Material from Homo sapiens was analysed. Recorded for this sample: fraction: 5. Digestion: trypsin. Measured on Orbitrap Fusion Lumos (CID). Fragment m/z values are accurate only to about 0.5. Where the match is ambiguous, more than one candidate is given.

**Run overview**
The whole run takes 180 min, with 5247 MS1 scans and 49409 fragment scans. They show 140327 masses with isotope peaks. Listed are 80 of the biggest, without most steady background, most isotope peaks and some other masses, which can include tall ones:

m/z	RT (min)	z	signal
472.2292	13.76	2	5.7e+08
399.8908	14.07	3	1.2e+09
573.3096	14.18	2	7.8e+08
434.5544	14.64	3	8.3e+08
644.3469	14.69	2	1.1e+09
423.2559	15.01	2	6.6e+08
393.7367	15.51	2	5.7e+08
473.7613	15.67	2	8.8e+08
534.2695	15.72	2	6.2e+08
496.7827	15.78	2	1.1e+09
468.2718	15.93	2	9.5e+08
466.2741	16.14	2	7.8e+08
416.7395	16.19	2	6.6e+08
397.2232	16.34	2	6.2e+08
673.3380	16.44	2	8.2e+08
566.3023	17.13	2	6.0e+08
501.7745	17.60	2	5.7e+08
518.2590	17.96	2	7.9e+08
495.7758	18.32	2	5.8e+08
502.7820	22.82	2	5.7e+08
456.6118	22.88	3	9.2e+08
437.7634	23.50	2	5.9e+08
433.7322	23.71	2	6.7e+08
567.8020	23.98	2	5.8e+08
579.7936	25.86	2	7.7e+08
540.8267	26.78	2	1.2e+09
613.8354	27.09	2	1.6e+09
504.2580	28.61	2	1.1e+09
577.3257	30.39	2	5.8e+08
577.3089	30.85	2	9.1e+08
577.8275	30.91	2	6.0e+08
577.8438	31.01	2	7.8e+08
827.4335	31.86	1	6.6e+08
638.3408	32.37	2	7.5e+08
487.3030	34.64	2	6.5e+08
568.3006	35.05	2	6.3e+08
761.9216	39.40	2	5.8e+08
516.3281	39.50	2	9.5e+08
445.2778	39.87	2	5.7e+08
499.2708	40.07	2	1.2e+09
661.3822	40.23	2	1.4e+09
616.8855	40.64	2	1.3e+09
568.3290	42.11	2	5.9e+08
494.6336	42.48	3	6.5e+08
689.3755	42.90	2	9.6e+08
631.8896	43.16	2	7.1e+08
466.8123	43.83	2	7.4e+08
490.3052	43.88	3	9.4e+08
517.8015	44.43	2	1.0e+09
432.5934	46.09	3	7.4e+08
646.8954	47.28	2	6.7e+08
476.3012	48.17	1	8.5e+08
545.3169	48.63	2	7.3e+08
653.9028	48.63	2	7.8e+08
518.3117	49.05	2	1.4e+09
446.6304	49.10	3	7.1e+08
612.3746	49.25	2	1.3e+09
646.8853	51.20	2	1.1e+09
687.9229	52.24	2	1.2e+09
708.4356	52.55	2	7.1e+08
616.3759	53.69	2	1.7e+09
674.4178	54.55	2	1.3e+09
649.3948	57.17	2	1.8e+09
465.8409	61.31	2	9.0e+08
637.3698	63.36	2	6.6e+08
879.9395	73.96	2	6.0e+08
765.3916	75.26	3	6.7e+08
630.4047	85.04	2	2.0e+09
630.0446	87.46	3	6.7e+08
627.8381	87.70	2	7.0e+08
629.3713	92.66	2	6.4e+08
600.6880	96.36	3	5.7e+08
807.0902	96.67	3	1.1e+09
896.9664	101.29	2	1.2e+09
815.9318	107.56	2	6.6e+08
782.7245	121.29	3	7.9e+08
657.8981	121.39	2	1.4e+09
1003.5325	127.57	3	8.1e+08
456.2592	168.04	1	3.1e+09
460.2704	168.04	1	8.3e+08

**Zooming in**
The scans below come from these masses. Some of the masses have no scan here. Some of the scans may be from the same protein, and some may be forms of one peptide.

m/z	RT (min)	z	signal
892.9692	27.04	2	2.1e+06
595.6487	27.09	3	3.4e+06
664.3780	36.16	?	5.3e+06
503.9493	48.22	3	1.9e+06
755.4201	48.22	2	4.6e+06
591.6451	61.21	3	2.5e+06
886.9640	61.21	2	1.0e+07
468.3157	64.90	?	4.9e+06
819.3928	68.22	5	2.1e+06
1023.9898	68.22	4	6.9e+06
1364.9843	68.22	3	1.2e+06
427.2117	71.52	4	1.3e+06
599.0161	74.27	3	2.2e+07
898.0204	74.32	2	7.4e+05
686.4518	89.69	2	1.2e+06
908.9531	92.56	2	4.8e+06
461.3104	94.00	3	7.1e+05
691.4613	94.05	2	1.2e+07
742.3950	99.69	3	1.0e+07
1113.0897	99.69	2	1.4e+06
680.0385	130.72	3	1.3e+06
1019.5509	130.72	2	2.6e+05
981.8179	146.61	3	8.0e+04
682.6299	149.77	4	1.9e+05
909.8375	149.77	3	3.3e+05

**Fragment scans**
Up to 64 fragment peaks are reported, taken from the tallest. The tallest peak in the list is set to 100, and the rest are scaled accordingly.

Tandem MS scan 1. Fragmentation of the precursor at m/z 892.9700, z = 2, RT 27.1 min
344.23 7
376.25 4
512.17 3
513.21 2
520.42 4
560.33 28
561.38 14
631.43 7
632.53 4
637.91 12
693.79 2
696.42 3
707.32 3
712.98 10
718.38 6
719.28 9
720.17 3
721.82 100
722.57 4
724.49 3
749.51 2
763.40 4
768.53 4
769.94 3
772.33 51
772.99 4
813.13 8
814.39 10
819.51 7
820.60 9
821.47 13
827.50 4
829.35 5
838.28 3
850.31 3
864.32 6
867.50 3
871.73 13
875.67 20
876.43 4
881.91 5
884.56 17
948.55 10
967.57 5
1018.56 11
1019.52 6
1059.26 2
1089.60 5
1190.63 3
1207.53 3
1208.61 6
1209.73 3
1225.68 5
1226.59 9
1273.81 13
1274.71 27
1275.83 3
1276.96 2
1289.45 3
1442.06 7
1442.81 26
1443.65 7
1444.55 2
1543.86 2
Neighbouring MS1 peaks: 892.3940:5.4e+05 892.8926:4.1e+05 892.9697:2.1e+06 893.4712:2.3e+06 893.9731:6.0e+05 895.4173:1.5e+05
Match: NQTPAPSAAQTSAPSK(tmt) (very high)
Protein: Disco-interacting protein 2 homolog B (DIP2B, Q9P265)
Peak assignments:
344.23 → b3
376.25 → y1
512.17 → b5
560.33 → y3
631.43 → y4
696.42 → b7
718.38 → y5
721.82 → y13++
749.51 → b8-H2O
772.33 → y14++
819.51 → y6
821.47 → b9-NH3
948.55 → b10-H2O
1018.56 → y8
1019.52 → y8 iso1
1089.60 → y9
1207.53 → b13-H2O
1208.61 → b13-NH3
1209.73 → b13-NH3 iso1
1225.68 → b13
1273.81 → y11

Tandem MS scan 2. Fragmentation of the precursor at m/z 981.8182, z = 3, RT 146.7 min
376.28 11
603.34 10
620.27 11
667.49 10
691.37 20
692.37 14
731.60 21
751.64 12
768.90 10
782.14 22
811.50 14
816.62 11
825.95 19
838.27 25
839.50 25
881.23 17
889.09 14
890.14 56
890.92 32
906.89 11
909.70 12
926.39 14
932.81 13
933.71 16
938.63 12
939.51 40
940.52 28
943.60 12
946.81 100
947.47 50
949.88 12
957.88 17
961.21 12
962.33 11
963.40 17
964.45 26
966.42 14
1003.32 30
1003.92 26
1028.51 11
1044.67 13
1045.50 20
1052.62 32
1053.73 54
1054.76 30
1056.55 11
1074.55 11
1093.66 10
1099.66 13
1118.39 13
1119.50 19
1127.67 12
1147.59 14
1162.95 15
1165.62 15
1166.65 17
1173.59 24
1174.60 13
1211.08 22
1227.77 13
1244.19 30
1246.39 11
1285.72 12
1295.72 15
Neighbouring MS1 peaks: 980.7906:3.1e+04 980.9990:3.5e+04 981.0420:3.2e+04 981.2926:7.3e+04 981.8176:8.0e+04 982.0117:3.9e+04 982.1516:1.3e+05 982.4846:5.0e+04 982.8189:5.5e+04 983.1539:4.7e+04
Match: (tmt)-RAEMNELMEQTSEIITFAESGTAR (high)
Protein: Inhibin beta A chain (INHBA, P08476)
Peak assignments:
620.27 → y6
667.49 → b9++
691.37 → y7 or y13++
731.60 → b10++
782.14 → b11++
816.62 → b12-H2O++
838.27 → y8
890.14 → b13++
939.51 → y9
940.52 → y9 iso1
946.81 → b14++
1003.32 → b15++
1044.67 → b16-H2O++
1052.62 → y10
1053.73 → b16++
1056.55 → b7-NH3
1162.95 → b18++
1165.62 → y11
1244.19 → y22++

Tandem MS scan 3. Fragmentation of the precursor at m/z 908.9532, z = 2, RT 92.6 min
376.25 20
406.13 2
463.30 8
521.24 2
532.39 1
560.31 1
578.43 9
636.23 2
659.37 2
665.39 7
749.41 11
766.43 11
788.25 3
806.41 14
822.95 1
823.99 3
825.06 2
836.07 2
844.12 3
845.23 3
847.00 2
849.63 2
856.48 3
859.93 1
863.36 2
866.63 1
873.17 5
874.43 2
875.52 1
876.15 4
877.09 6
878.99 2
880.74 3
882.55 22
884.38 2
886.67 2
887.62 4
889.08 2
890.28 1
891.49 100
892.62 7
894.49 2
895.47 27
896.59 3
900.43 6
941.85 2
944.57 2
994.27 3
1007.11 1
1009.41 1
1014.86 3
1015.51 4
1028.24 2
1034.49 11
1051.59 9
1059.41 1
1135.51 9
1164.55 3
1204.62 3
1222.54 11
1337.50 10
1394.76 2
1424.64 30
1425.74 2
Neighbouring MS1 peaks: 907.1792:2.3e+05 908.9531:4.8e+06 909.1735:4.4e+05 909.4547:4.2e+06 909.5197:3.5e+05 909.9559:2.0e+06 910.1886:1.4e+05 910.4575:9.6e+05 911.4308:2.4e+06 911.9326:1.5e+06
Match: no peptide assigned

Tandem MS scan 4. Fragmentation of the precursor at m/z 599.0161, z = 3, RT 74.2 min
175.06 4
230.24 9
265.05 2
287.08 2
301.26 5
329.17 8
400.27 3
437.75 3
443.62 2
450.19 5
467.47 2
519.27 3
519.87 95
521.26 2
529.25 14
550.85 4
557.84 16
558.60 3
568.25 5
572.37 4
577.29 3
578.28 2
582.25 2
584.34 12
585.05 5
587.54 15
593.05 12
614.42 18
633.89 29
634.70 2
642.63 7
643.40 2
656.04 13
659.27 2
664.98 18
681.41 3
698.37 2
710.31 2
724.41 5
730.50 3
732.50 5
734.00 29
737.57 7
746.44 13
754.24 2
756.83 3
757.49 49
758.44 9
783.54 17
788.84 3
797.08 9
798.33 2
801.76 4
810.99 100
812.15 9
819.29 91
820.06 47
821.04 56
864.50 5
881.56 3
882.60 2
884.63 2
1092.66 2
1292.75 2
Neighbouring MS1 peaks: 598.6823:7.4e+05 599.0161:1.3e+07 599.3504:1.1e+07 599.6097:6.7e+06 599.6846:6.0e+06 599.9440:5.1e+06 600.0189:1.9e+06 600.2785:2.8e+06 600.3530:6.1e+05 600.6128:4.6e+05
Match: (tmt)-VAELDK(tmt)ITYER (very high)
Protein: Structural maintenance of chromosomes protein 4 (SMC4, Q9NTJ3)
Peak assignments:
175.06 → y1
287.08 → y2-NH3
301.26 → a1
329.17 → b1
400.27 → b2
450.19 → y3-NH3
519.87 → y6++
529.25 → b3
557.84 → b6++
568.25 → y4
577.29 → y7++
593.05 → precursor-H2O+++
614.42 → b7++ or a4
633.89 → y8++
656.04 → b8-H2O++
664.98 → b8++
681.41 → y5
698.37 → y9++
734.00 → y10++
737.57 → b9-H2O++
746.44 → b9++
757.49 → b5
758.44 → b5 iso1
810.99 → b10++

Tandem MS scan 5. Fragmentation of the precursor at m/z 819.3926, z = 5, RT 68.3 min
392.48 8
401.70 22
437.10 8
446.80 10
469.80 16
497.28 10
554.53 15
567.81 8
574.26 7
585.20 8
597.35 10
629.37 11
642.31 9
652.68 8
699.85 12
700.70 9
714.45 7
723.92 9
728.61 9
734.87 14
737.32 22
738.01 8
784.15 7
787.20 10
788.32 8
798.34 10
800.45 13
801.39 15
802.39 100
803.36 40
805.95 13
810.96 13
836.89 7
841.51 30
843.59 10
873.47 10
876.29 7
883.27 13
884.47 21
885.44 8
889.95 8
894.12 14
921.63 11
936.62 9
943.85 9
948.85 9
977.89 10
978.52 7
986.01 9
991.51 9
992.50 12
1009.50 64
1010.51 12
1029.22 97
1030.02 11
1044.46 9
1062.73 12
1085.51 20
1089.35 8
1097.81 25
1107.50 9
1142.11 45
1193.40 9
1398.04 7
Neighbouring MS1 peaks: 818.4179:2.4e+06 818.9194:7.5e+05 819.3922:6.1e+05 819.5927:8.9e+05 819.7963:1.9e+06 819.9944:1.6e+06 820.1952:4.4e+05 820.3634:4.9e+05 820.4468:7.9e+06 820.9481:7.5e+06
Match: (tmt)-VGPADDGPAPSGEEEGEGGGEAGGK(tmt)EPAADAAPGPSAAFR (high)
Protein: General transcription factor 3C polypeptide 4 (GTF3C4, Q9UKN8)
Peak assignments:
401.70 → y8++
554.53 → b4
714.45 → y15++
802.39 → y8
803.36 → y8 iso1
841.51 → b7
873.47 → y9
921.63 → y17++
948.85 → y28+++
991.51 → b9-H2O
1009.50 → b9
1010.51 → b9 iso1
1029.22 → y31+++
1062.73 → b21++
1107.50 → y22++
1398.04 → b26++

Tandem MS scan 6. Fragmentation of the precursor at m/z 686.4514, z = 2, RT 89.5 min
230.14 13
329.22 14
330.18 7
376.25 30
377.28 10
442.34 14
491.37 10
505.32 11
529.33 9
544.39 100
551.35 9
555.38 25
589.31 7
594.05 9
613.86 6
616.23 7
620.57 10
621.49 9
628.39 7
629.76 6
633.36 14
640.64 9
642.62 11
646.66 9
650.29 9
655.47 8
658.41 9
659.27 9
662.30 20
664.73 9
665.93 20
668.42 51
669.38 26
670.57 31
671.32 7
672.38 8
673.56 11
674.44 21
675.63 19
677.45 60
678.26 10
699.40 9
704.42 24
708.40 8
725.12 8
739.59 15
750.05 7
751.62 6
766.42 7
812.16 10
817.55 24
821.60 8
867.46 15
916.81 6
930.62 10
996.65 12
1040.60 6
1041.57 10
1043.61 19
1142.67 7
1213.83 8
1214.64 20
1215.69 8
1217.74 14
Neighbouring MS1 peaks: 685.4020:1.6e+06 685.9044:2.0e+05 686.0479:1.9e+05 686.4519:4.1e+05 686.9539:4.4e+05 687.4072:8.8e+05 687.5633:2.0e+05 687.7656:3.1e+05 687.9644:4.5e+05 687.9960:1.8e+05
Match: (tmt)-VLLIAQEK(tmt) (very high)
Protein: Glutathione synthetase (GSS, P48637)
Peak assignments:
329.22 → b1
376.25 → y1
377.28 → y1 iso1
442.34 → b2
505.32 → y2
555.38 → b3
633.36 → y3
668.42 → b4
669.38 → b4 iso1
677.45 → precursor-H2O++
704.42 → y4
739.59 → b5
817.55 → y5
867.46 → b6
930.62 → y6
996.65 → b7
1043.61 → y7

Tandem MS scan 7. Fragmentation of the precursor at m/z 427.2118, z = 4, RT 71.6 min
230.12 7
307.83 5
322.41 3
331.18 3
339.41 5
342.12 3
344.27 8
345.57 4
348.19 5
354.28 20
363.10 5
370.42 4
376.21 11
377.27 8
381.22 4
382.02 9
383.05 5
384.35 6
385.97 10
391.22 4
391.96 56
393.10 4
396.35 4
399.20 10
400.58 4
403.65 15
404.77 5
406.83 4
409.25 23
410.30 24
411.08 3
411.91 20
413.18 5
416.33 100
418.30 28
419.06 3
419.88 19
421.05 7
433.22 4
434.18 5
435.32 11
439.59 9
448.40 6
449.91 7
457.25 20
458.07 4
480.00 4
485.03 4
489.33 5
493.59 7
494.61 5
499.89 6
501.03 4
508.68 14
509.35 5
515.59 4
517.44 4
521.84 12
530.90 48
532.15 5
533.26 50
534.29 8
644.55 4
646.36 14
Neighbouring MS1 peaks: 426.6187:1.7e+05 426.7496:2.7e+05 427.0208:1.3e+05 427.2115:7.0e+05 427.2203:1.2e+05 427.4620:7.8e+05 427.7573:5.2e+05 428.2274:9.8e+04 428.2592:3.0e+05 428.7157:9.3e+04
Match: unassigned

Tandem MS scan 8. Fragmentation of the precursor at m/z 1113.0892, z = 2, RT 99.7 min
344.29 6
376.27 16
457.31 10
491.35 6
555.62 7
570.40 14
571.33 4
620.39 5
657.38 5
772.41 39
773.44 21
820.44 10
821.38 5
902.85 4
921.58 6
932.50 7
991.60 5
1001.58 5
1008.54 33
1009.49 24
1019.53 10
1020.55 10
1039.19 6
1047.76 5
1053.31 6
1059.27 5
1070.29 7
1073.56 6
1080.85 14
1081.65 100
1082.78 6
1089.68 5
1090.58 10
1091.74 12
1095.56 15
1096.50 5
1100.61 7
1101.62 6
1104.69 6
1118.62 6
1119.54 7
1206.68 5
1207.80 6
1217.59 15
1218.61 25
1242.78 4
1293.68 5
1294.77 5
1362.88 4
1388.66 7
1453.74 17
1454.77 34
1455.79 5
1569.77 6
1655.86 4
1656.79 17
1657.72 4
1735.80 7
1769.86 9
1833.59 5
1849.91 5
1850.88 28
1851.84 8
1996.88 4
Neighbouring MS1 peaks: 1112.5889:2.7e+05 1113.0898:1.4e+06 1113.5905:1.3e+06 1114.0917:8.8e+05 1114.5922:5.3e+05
Match: (tmt)-NLLSDC(cam)SVVSTSLEDK(tmt) (very high)
Protein: Kinesin-like protein KIF20A (KIF20A, O95235)
Peak assignments:
344.29 → b1
376.27 → y1
457.31 → b2
491.35 → y2
570.40 → b3
571.33 → b3 iso1
620.39 → y3
657.38 → b4
772.41 → b5
773.44 → b5 iso1
820.44 → y5
821.38 → y5 iso1
921.58 → y6
932.50 → b6
1001.58 → b7-H2O
1008.54 → y7
1009.49 → y7 iso1
1019.53 → b7
1089.68 → y8-H2O
1090.58 → y8-NH3 or a8
1100.61 → b8-H2O
1118.62 → b8
1206.68 → y9
1217.59 → b9
1293.68 → y10
1294.77 → y10 iso1
1388.66 → b11-NH3
1453.74 → y11
1655.86 → y13
1849.91 → b15

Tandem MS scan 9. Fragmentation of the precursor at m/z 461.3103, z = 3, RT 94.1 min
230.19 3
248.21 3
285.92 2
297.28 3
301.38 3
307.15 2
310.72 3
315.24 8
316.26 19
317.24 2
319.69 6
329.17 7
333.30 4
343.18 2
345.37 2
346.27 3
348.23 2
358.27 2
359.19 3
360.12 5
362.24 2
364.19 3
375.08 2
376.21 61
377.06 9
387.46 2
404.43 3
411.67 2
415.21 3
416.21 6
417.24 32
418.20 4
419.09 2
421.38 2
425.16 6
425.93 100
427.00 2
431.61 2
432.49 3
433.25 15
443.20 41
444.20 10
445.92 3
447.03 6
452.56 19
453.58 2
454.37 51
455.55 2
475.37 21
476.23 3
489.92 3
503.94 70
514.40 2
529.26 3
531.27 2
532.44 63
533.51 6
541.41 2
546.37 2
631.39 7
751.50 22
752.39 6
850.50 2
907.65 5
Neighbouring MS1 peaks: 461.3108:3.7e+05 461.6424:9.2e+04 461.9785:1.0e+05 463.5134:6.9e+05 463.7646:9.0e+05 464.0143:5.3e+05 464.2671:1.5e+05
Match: (tmt)-IPTPIVGVK(tmt) (very high)
Protein: Poly(A) polymerase alpha (PAPOLA, P51003)
Peak assignments:
315.24 → a1
316.26 → y4++
358.27 → y1-H2O
376.21 → y1
377.06 → y1 iso1
421.38 → y6++
425.93 → b6++
454.37 → b7++
475.37 → y2
476.23 → y2 iso1
503.94 → b8++
532.44 → y3
533.51 → y3 iso1
631.39 → y4
751.50 → b5
752.39 → b5 iso1
907.65 → b7

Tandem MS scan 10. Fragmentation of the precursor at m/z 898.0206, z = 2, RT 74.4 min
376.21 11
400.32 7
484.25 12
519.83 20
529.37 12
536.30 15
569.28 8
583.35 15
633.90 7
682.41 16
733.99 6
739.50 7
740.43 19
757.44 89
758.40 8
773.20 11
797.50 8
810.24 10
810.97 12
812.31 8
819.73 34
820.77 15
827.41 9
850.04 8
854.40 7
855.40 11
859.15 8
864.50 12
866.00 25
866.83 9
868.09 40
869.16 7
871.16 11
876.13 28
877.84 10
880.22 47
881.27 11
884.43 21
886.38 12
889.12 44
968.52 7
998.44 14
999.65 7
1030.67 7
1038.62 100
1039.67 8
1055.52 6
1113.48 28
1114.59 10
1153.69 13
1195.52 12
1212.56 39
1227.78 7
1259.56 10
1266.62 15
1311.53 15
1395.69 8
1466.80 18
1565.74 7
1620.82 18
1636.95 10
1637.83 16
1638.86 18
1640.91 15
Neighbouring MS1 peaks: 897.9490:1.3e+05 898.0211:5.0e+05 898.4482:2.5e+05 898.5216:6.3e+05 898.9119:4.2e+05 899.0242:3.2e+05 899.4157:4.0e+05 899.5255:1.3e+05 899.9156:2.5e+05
Same neutral mass as scan 4, at another charge and at about the same time. Shared peaks include that scan's b2, b3, b5, b10++, y6++, y8++ and y10++.
Match: (tmt)-VAELDK(tmt)ITYER (very high)
Protein: Structural maintenance of chromosomes protein 4 (SMC4, Q9NTJ3)
Peak assignments:
400.32 → b2
519.83 → y6++
529.37 → b3
633.90 → y8++
733.99 → y10++
739.50 → b5-H2O
757.44 → b5
758.40 → b5 iso1
810.97 → b10++
889.12 → precursor-H2O++
1038.62 → y6
1039.67 → y6 iso1
1153.69 → y7
1227.78 → b7
1266.62 → y8
1395.69 → y9
1466.80 → y10
1620.82 → b10

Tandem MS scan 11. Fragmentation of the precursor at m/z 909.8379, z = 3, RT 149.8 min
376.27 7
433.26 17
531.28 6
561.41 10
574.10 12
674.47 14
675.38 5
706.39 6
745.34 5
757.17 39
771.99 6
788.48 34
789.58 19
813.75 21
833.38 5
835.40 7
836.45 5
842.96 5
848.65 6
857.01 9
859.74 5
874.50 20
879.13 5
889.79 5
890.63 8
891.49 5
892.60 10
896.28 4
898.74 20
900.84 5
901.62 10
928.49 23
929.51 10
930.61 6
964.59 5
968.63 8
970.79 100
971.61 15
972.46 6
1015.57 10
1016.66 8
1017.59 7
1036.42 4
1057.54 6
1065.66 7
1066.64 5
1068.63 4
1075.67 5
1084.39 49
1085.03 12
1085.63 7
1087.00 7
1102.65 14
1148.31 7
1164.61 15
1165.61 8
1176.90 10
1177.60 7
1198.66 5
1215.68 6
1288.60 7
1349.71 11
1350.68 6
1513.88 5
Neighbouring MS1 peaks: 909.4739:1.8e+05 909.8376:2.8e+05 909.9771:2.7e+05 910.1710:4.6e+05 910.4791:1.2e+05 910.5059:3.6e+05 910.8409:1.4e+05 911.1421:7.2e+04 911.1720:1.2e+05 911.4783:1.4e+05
Match: (tmt)-TYIVEETVGQYLSNINLQGK(tmt) (very high)
Protein: Protein odr-4 homolog (ODR4, Q5SWX8)
Peak assignments:
376.27 → y1
433.26 → y2
561.41 → y3
674.47 → y4
706.39 → b4
757.17 → b11++
788.48 → y5
789.58 → y5 iso1
813.75 → b12++
835.40 → b5
857.01 → b13++
901.62 → y6
964.59 → b6
970.79 → b15++
1015.57 → y7
1016.66 → y7 iso1
1065.66 → b7
1066.64 → b7 iso1
1084.39 → b17++
1102.65 → y8
1148.31 → b18++
1164.61 → b8
1165.61 → b8 iso1
1176.90 → b19++
1198.66 → y9-NH3
1215.68 → y9
1349.71 → b10
1350.68 → b10 iso1

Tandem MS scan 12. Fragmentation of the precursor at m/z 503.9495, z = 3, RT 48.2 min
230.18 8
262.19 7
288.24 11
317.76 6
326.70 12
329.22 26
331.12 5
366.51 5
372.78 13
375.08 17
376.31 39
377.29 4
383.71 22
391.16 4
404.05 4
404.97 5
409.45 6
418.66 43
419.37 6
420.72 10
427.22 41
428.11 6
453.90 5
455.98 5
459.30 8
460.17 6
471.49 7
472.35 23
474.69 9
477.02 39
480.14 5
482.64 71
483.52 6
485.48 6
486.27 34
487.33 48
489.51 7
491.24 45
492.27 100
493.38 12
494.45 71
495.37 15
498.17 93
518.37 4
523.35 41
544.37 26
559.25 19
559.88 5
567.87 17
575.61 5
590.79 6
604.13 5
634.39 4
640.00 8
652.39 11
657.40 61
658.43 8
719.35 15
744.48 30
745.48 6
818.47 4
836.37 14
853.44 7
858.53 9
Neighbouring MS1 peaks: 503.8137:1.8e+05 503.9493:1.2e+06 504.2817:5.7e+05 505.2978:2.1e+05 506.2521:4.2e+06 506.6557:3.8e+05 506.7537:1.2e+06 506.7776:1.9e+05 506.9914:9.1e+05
Match: (tmt)-SNILSNEM(ox)K(tmt) (very high)
Protein: Structural maintenance of chromosomes protein 4 (SMC4, Q9NTJ3)
Peak assignments:
262.19 → y2++
326.70 → y3++
329.22 → b4++
372.78 → b5++
376.31 → y1
377.29 → y1 iso1
383.71 → y4++
427.22 → y5++
494.45 → b7++
498.17 → precursor-H2O+++
523.35 → y2
544.37 → b3
567.87 → b8++
634.39 → y3-H2O
652.39 → y3
657.40 → b4
658.43 → b4 iso1
744.48 → b5
745.48 → b5 iso1
853.44 → y5
858.53 → b6

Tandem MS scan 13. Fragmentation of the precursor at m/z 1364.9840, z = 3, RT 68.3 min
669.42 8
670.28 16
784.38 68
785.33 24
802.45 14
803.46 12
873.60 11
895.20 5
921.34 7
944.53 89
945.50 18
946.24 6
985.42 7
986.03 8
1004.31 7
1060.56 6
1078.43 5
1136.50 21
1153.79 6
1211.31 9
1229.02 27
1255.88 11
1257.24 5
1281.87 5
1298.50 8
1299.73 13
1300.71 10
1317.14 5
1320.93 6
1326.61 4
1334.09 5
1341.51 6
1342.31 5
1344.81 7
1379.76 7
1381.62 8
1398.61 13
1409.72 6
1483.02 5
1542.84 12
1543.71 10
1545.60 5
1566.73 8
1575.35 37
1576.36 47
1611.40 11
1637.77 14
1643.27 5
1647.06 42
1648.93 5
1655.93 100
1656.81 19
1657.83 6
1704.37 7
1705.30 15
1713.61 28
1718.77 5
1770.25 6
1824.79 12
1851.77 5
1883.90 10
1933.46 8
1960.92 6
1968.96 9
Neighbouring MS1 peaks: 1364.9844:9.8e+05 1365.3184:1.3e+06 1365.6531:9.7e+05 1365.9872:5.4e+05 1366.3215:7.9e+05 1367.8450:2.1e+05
Match: (tmt)-VGPADDGPAPSGEEEGEGGGEAGGK(tmt)EPAADAAPGPSAAFR (high)
Protein: General transcription factor 3C polypeptide 4 (GTF3C4, Q9UKN8)
Peak assignments:
669.42 → b5
784.38 → b6
785.33 → b6 iso1
802.45 → y8
873.60 → y9
944.53 → y10
945.50 → y10 iso1
1229.02 → y25++
1255.88 → y39+++
1379.76 → b13
1398.61 → b26++
1409.72 → y15-H2O
1542.84 → y31++
1575.35 → b30++
1637.77 → b15
1770.25 → y36++

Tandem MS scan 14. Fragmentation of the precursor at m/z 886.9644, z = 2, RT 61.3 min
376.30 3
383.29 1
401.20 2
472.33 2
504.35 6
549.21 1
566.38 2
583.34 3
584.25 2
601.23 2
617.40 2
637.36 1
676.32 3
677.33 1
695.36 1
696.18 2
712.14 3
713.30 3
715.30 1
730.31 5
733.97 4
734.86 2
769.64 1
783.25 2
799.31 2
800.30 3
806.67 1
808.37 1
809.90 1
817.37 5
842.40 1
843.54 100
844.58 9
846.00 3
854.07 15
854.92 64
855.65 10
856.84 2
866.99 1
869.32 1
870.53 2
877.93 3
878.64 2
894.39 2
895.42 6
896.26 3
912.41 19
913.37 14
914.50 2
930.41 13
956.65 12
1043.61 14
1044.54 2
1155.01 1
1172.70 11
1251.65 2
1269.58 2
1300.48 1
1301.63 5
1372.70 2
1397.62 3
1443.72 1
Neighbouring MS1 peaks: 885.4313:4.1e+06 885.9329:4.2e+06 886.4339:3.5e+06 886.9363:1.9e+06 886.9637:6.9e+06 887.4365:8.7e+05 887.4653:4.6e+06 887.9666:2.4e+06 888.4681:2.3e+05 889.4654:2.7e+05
Match: NTNAAEESLPEIQK(tmt) (very high)
Protein: Structural maintenance of chromosomes protein 4 (SMC4, Q9NTJ3)
Peak assignments:
376.30 → y1
472.33 → b5
504.35 → y2
583.34 → b6-H2O
617.40 → y3
713.30 → b7-NH3
730.31 → b7
800.30 → b8-NH3
817.37 → b8
843.54 → y5
844.58 → y5 iso1
877.93 → precursor-H2O++
912.41 → b9-H2O
930.41 → b9
956.65 → y6
1043.61 → y7
1044.54 → y7 iso1
1172.70 → y8
1269.58 → b12
1301.63 → y9
1372.70 → y10
1397.62 → b13

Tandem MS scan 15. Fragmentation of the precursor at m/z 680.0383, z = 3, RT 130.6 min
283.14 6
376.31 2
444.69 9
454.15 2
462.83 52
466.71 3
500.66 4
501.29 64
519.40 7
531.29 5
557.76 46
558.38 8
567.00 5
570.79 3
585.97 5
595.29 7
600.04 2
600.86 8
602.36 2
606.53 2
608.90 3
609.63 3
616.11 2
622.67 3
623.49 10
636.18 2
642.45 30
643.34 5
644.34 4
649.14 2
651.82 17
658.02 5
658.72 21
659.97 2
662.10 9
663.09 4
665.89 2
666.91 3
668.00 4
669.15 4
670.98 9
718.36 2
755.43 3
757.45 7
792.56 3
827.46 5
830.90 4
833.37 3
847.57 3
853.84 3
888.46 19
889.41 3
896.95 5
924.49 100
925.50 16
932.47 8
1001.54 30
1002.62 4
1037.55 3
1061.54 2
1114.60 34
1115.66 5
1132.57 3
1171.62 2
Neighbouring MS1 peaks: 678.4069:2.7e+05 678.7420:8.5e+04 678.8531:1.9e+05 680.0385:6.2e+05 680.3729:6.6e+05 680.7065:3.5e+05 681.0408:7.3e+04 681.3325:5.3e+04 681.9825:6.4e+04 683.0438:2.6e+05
Match: (tmt)-PGMLEMLLPGQPEAVAR (high)
Protein: Glutathione synthetase (GSS, P48637)
Peak assignments:
444.69 → b6++
462.83 → y9++
501.29 → b7++
519.40 → y10++
557.76 → b8++
642.45 → y6
643.34 → y6 iso1
757.45 → b5
827.46 → y8
888.46 → b6
889.41 → b6 iso1
896.95 → b15++
924.49 → y9
925.50 → y9 iso1
932.47 → b16++
1001.54 → b7
1002.62 → b7 iso1
1037.55 → y10
1114.60 → b8
1115.66 → b8 iso1

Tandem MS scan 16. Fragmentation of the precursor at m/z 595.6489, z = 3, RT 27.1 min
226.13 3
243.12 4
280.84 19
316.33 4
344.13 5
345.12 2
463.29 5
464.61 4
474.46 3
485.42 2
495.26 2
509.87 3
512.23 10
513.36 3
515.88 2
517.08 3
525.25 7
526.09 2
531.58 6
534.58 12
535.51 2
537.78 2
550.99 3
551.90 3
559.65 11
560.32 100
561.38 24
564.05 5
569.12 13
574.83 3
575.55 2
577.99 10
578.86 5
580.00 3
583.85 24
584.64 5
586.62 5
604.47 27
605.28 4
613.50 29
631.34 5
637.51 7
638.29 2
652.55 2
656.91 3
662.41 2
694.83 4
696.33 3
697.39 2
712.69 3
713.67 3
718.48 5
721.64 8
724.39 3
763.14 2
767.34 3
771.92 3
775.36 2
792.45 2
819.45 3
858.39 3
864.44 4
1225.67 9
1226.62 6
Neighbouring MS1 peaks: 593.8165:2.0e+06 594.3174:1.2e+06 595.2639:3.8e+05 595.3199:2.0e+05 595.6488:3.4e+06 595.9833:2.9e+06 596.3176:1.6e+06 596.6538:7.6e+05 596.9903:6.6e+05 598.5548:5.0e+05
Same neutral mass as scan 1, at another charge and at about the same time. Shared peaks include that scan's b7, b13, y3, y4, y5, y6, y13++ and y14++.
Match: NQTPAPSAAQTSAPSK(tmt) (very high)
Protein: Disco-interacting protein 2 homolog B (DIP2B, Q9P265)
Peak assignments:
226.13 → b2-NH3
243.12 → b2
280.84 → y3++
344.13 → b3
463.29 → y2
495.26 → b5-NH3
509.87 → y8++
512.23 → b5
513.36 → b5 iso1
525.25 → b11-H2O++
534.58 → b11++
560.32 → y3
561.38 → y3 iso1
569.12 → b12-H2O++ or b12-NH3++
577.99 → b12++
604.47 → b13-H2O++
613.50 → b13++
631.34 → y4
637.51 → y11++
696.33 → b7
718.48 → y5
721.64 → y13++
767.34 → b8
771.92 → y14++
819.45 → y6
1225.67 → b13
1226.62 → b13 iso1

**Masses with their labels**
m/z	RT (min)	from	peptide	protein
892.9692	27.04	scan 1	NQTPAPSAAQTSAPSK(tmt)	DIP2B
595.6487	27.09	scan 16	NQTPAPSAAQTSAPSK(tmt)	DIP2B
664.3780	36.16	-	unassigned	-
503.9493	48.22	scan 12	(tmt)-SNILSNEM(ox)K(tmt)	SMC4
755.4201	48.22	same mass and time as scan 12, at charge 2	(tmt)-SNILSNEM(ox)K(tmt)	SMC4
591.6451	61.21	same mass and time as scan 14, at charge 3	NTNAAEESLPEIQK(tmt)	SMC4
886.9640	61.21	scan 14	NTNAAEESLPEIQK(tmt)	SMC4
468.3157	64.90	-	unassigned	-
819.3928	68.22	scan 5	(tmt)-VGPADDGPAPSGEEEGEGGGEAGGK(tmt)EPAADAAPGPSAAFR	GTF3C4
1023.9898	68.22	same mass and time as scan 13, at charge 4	(tmt)-VGPADDGPAPSGEEEGEGGGEAGGK(tmt)EPAADAAPGPSAAFR	GTF3C4
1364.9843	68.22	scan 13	(tmt)-VGPADDGPAPSGEEEGEGGGEAGGK(tmt)EPAADAAPGPSAAFR	GTF3C4
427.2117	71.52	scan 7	unassigned	-
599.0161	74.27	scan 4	(tmt)-VAELDK(tmt)ITYER	SMC4
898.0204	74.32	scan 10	(tmt)-VAELDK(tmt)ITYER	SMC4
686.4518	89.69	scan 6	(tmt)-VLLIAQEK(tmt)	GSS
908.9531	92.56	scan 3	unassigned	-
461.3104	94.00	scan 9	(tmt)-IPTPIVGVK(tmt)	PAPOLA
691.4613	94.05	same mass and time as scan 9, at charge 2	(tmt)-IPTPIVGVK(tmt)	PAPOLA
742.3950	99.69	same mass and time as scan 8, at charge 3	(tmt)-NLLSDC(cam)SVVSTSLEDK(tmt)	KIF20A
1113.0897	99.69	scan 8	(tmt)-NLLSDC(cam)SVVSTSLEDK(tmt)	KIF20A
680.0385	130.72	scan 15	(tmt)-PGMLEMLLPGQPEAVAR	GSS
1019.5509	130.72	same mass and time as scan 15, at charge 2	(tmt)-PGMLEMLLPGQPEAVAR	GSS
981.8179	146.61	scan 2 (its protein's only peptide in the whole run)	(tmt)-RAEMNELMEQTSEIITFAESGTAR	INHBA (rests on one peptide)
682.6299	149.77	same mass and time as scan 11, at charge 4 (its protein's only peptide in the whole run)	(tmt)-TYIVEETVGQYLSNINLQGK(tmt)	ODR4 (rests on one peptide)
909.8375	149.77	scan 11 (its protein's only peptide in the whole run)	(tmt)-TYIVEETVGQYLSNINLQGK(tmt)	ODR4 (rests on one peptide)

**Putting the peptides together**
- Scans 4, 10, 12 and 14: 3 peptides of Structural maintenance of chromosomes protein 4 (SMC4, Q9NTJ3). These scans cover residues 355-363, 975-988 and 1107-1117 of its 1288 residues.
- Scans 6 and 15: 2 peptides of Glutathione synthetase (GSS, P48637). These scans cover residues 206-213 and 314-330 of its 474 residues.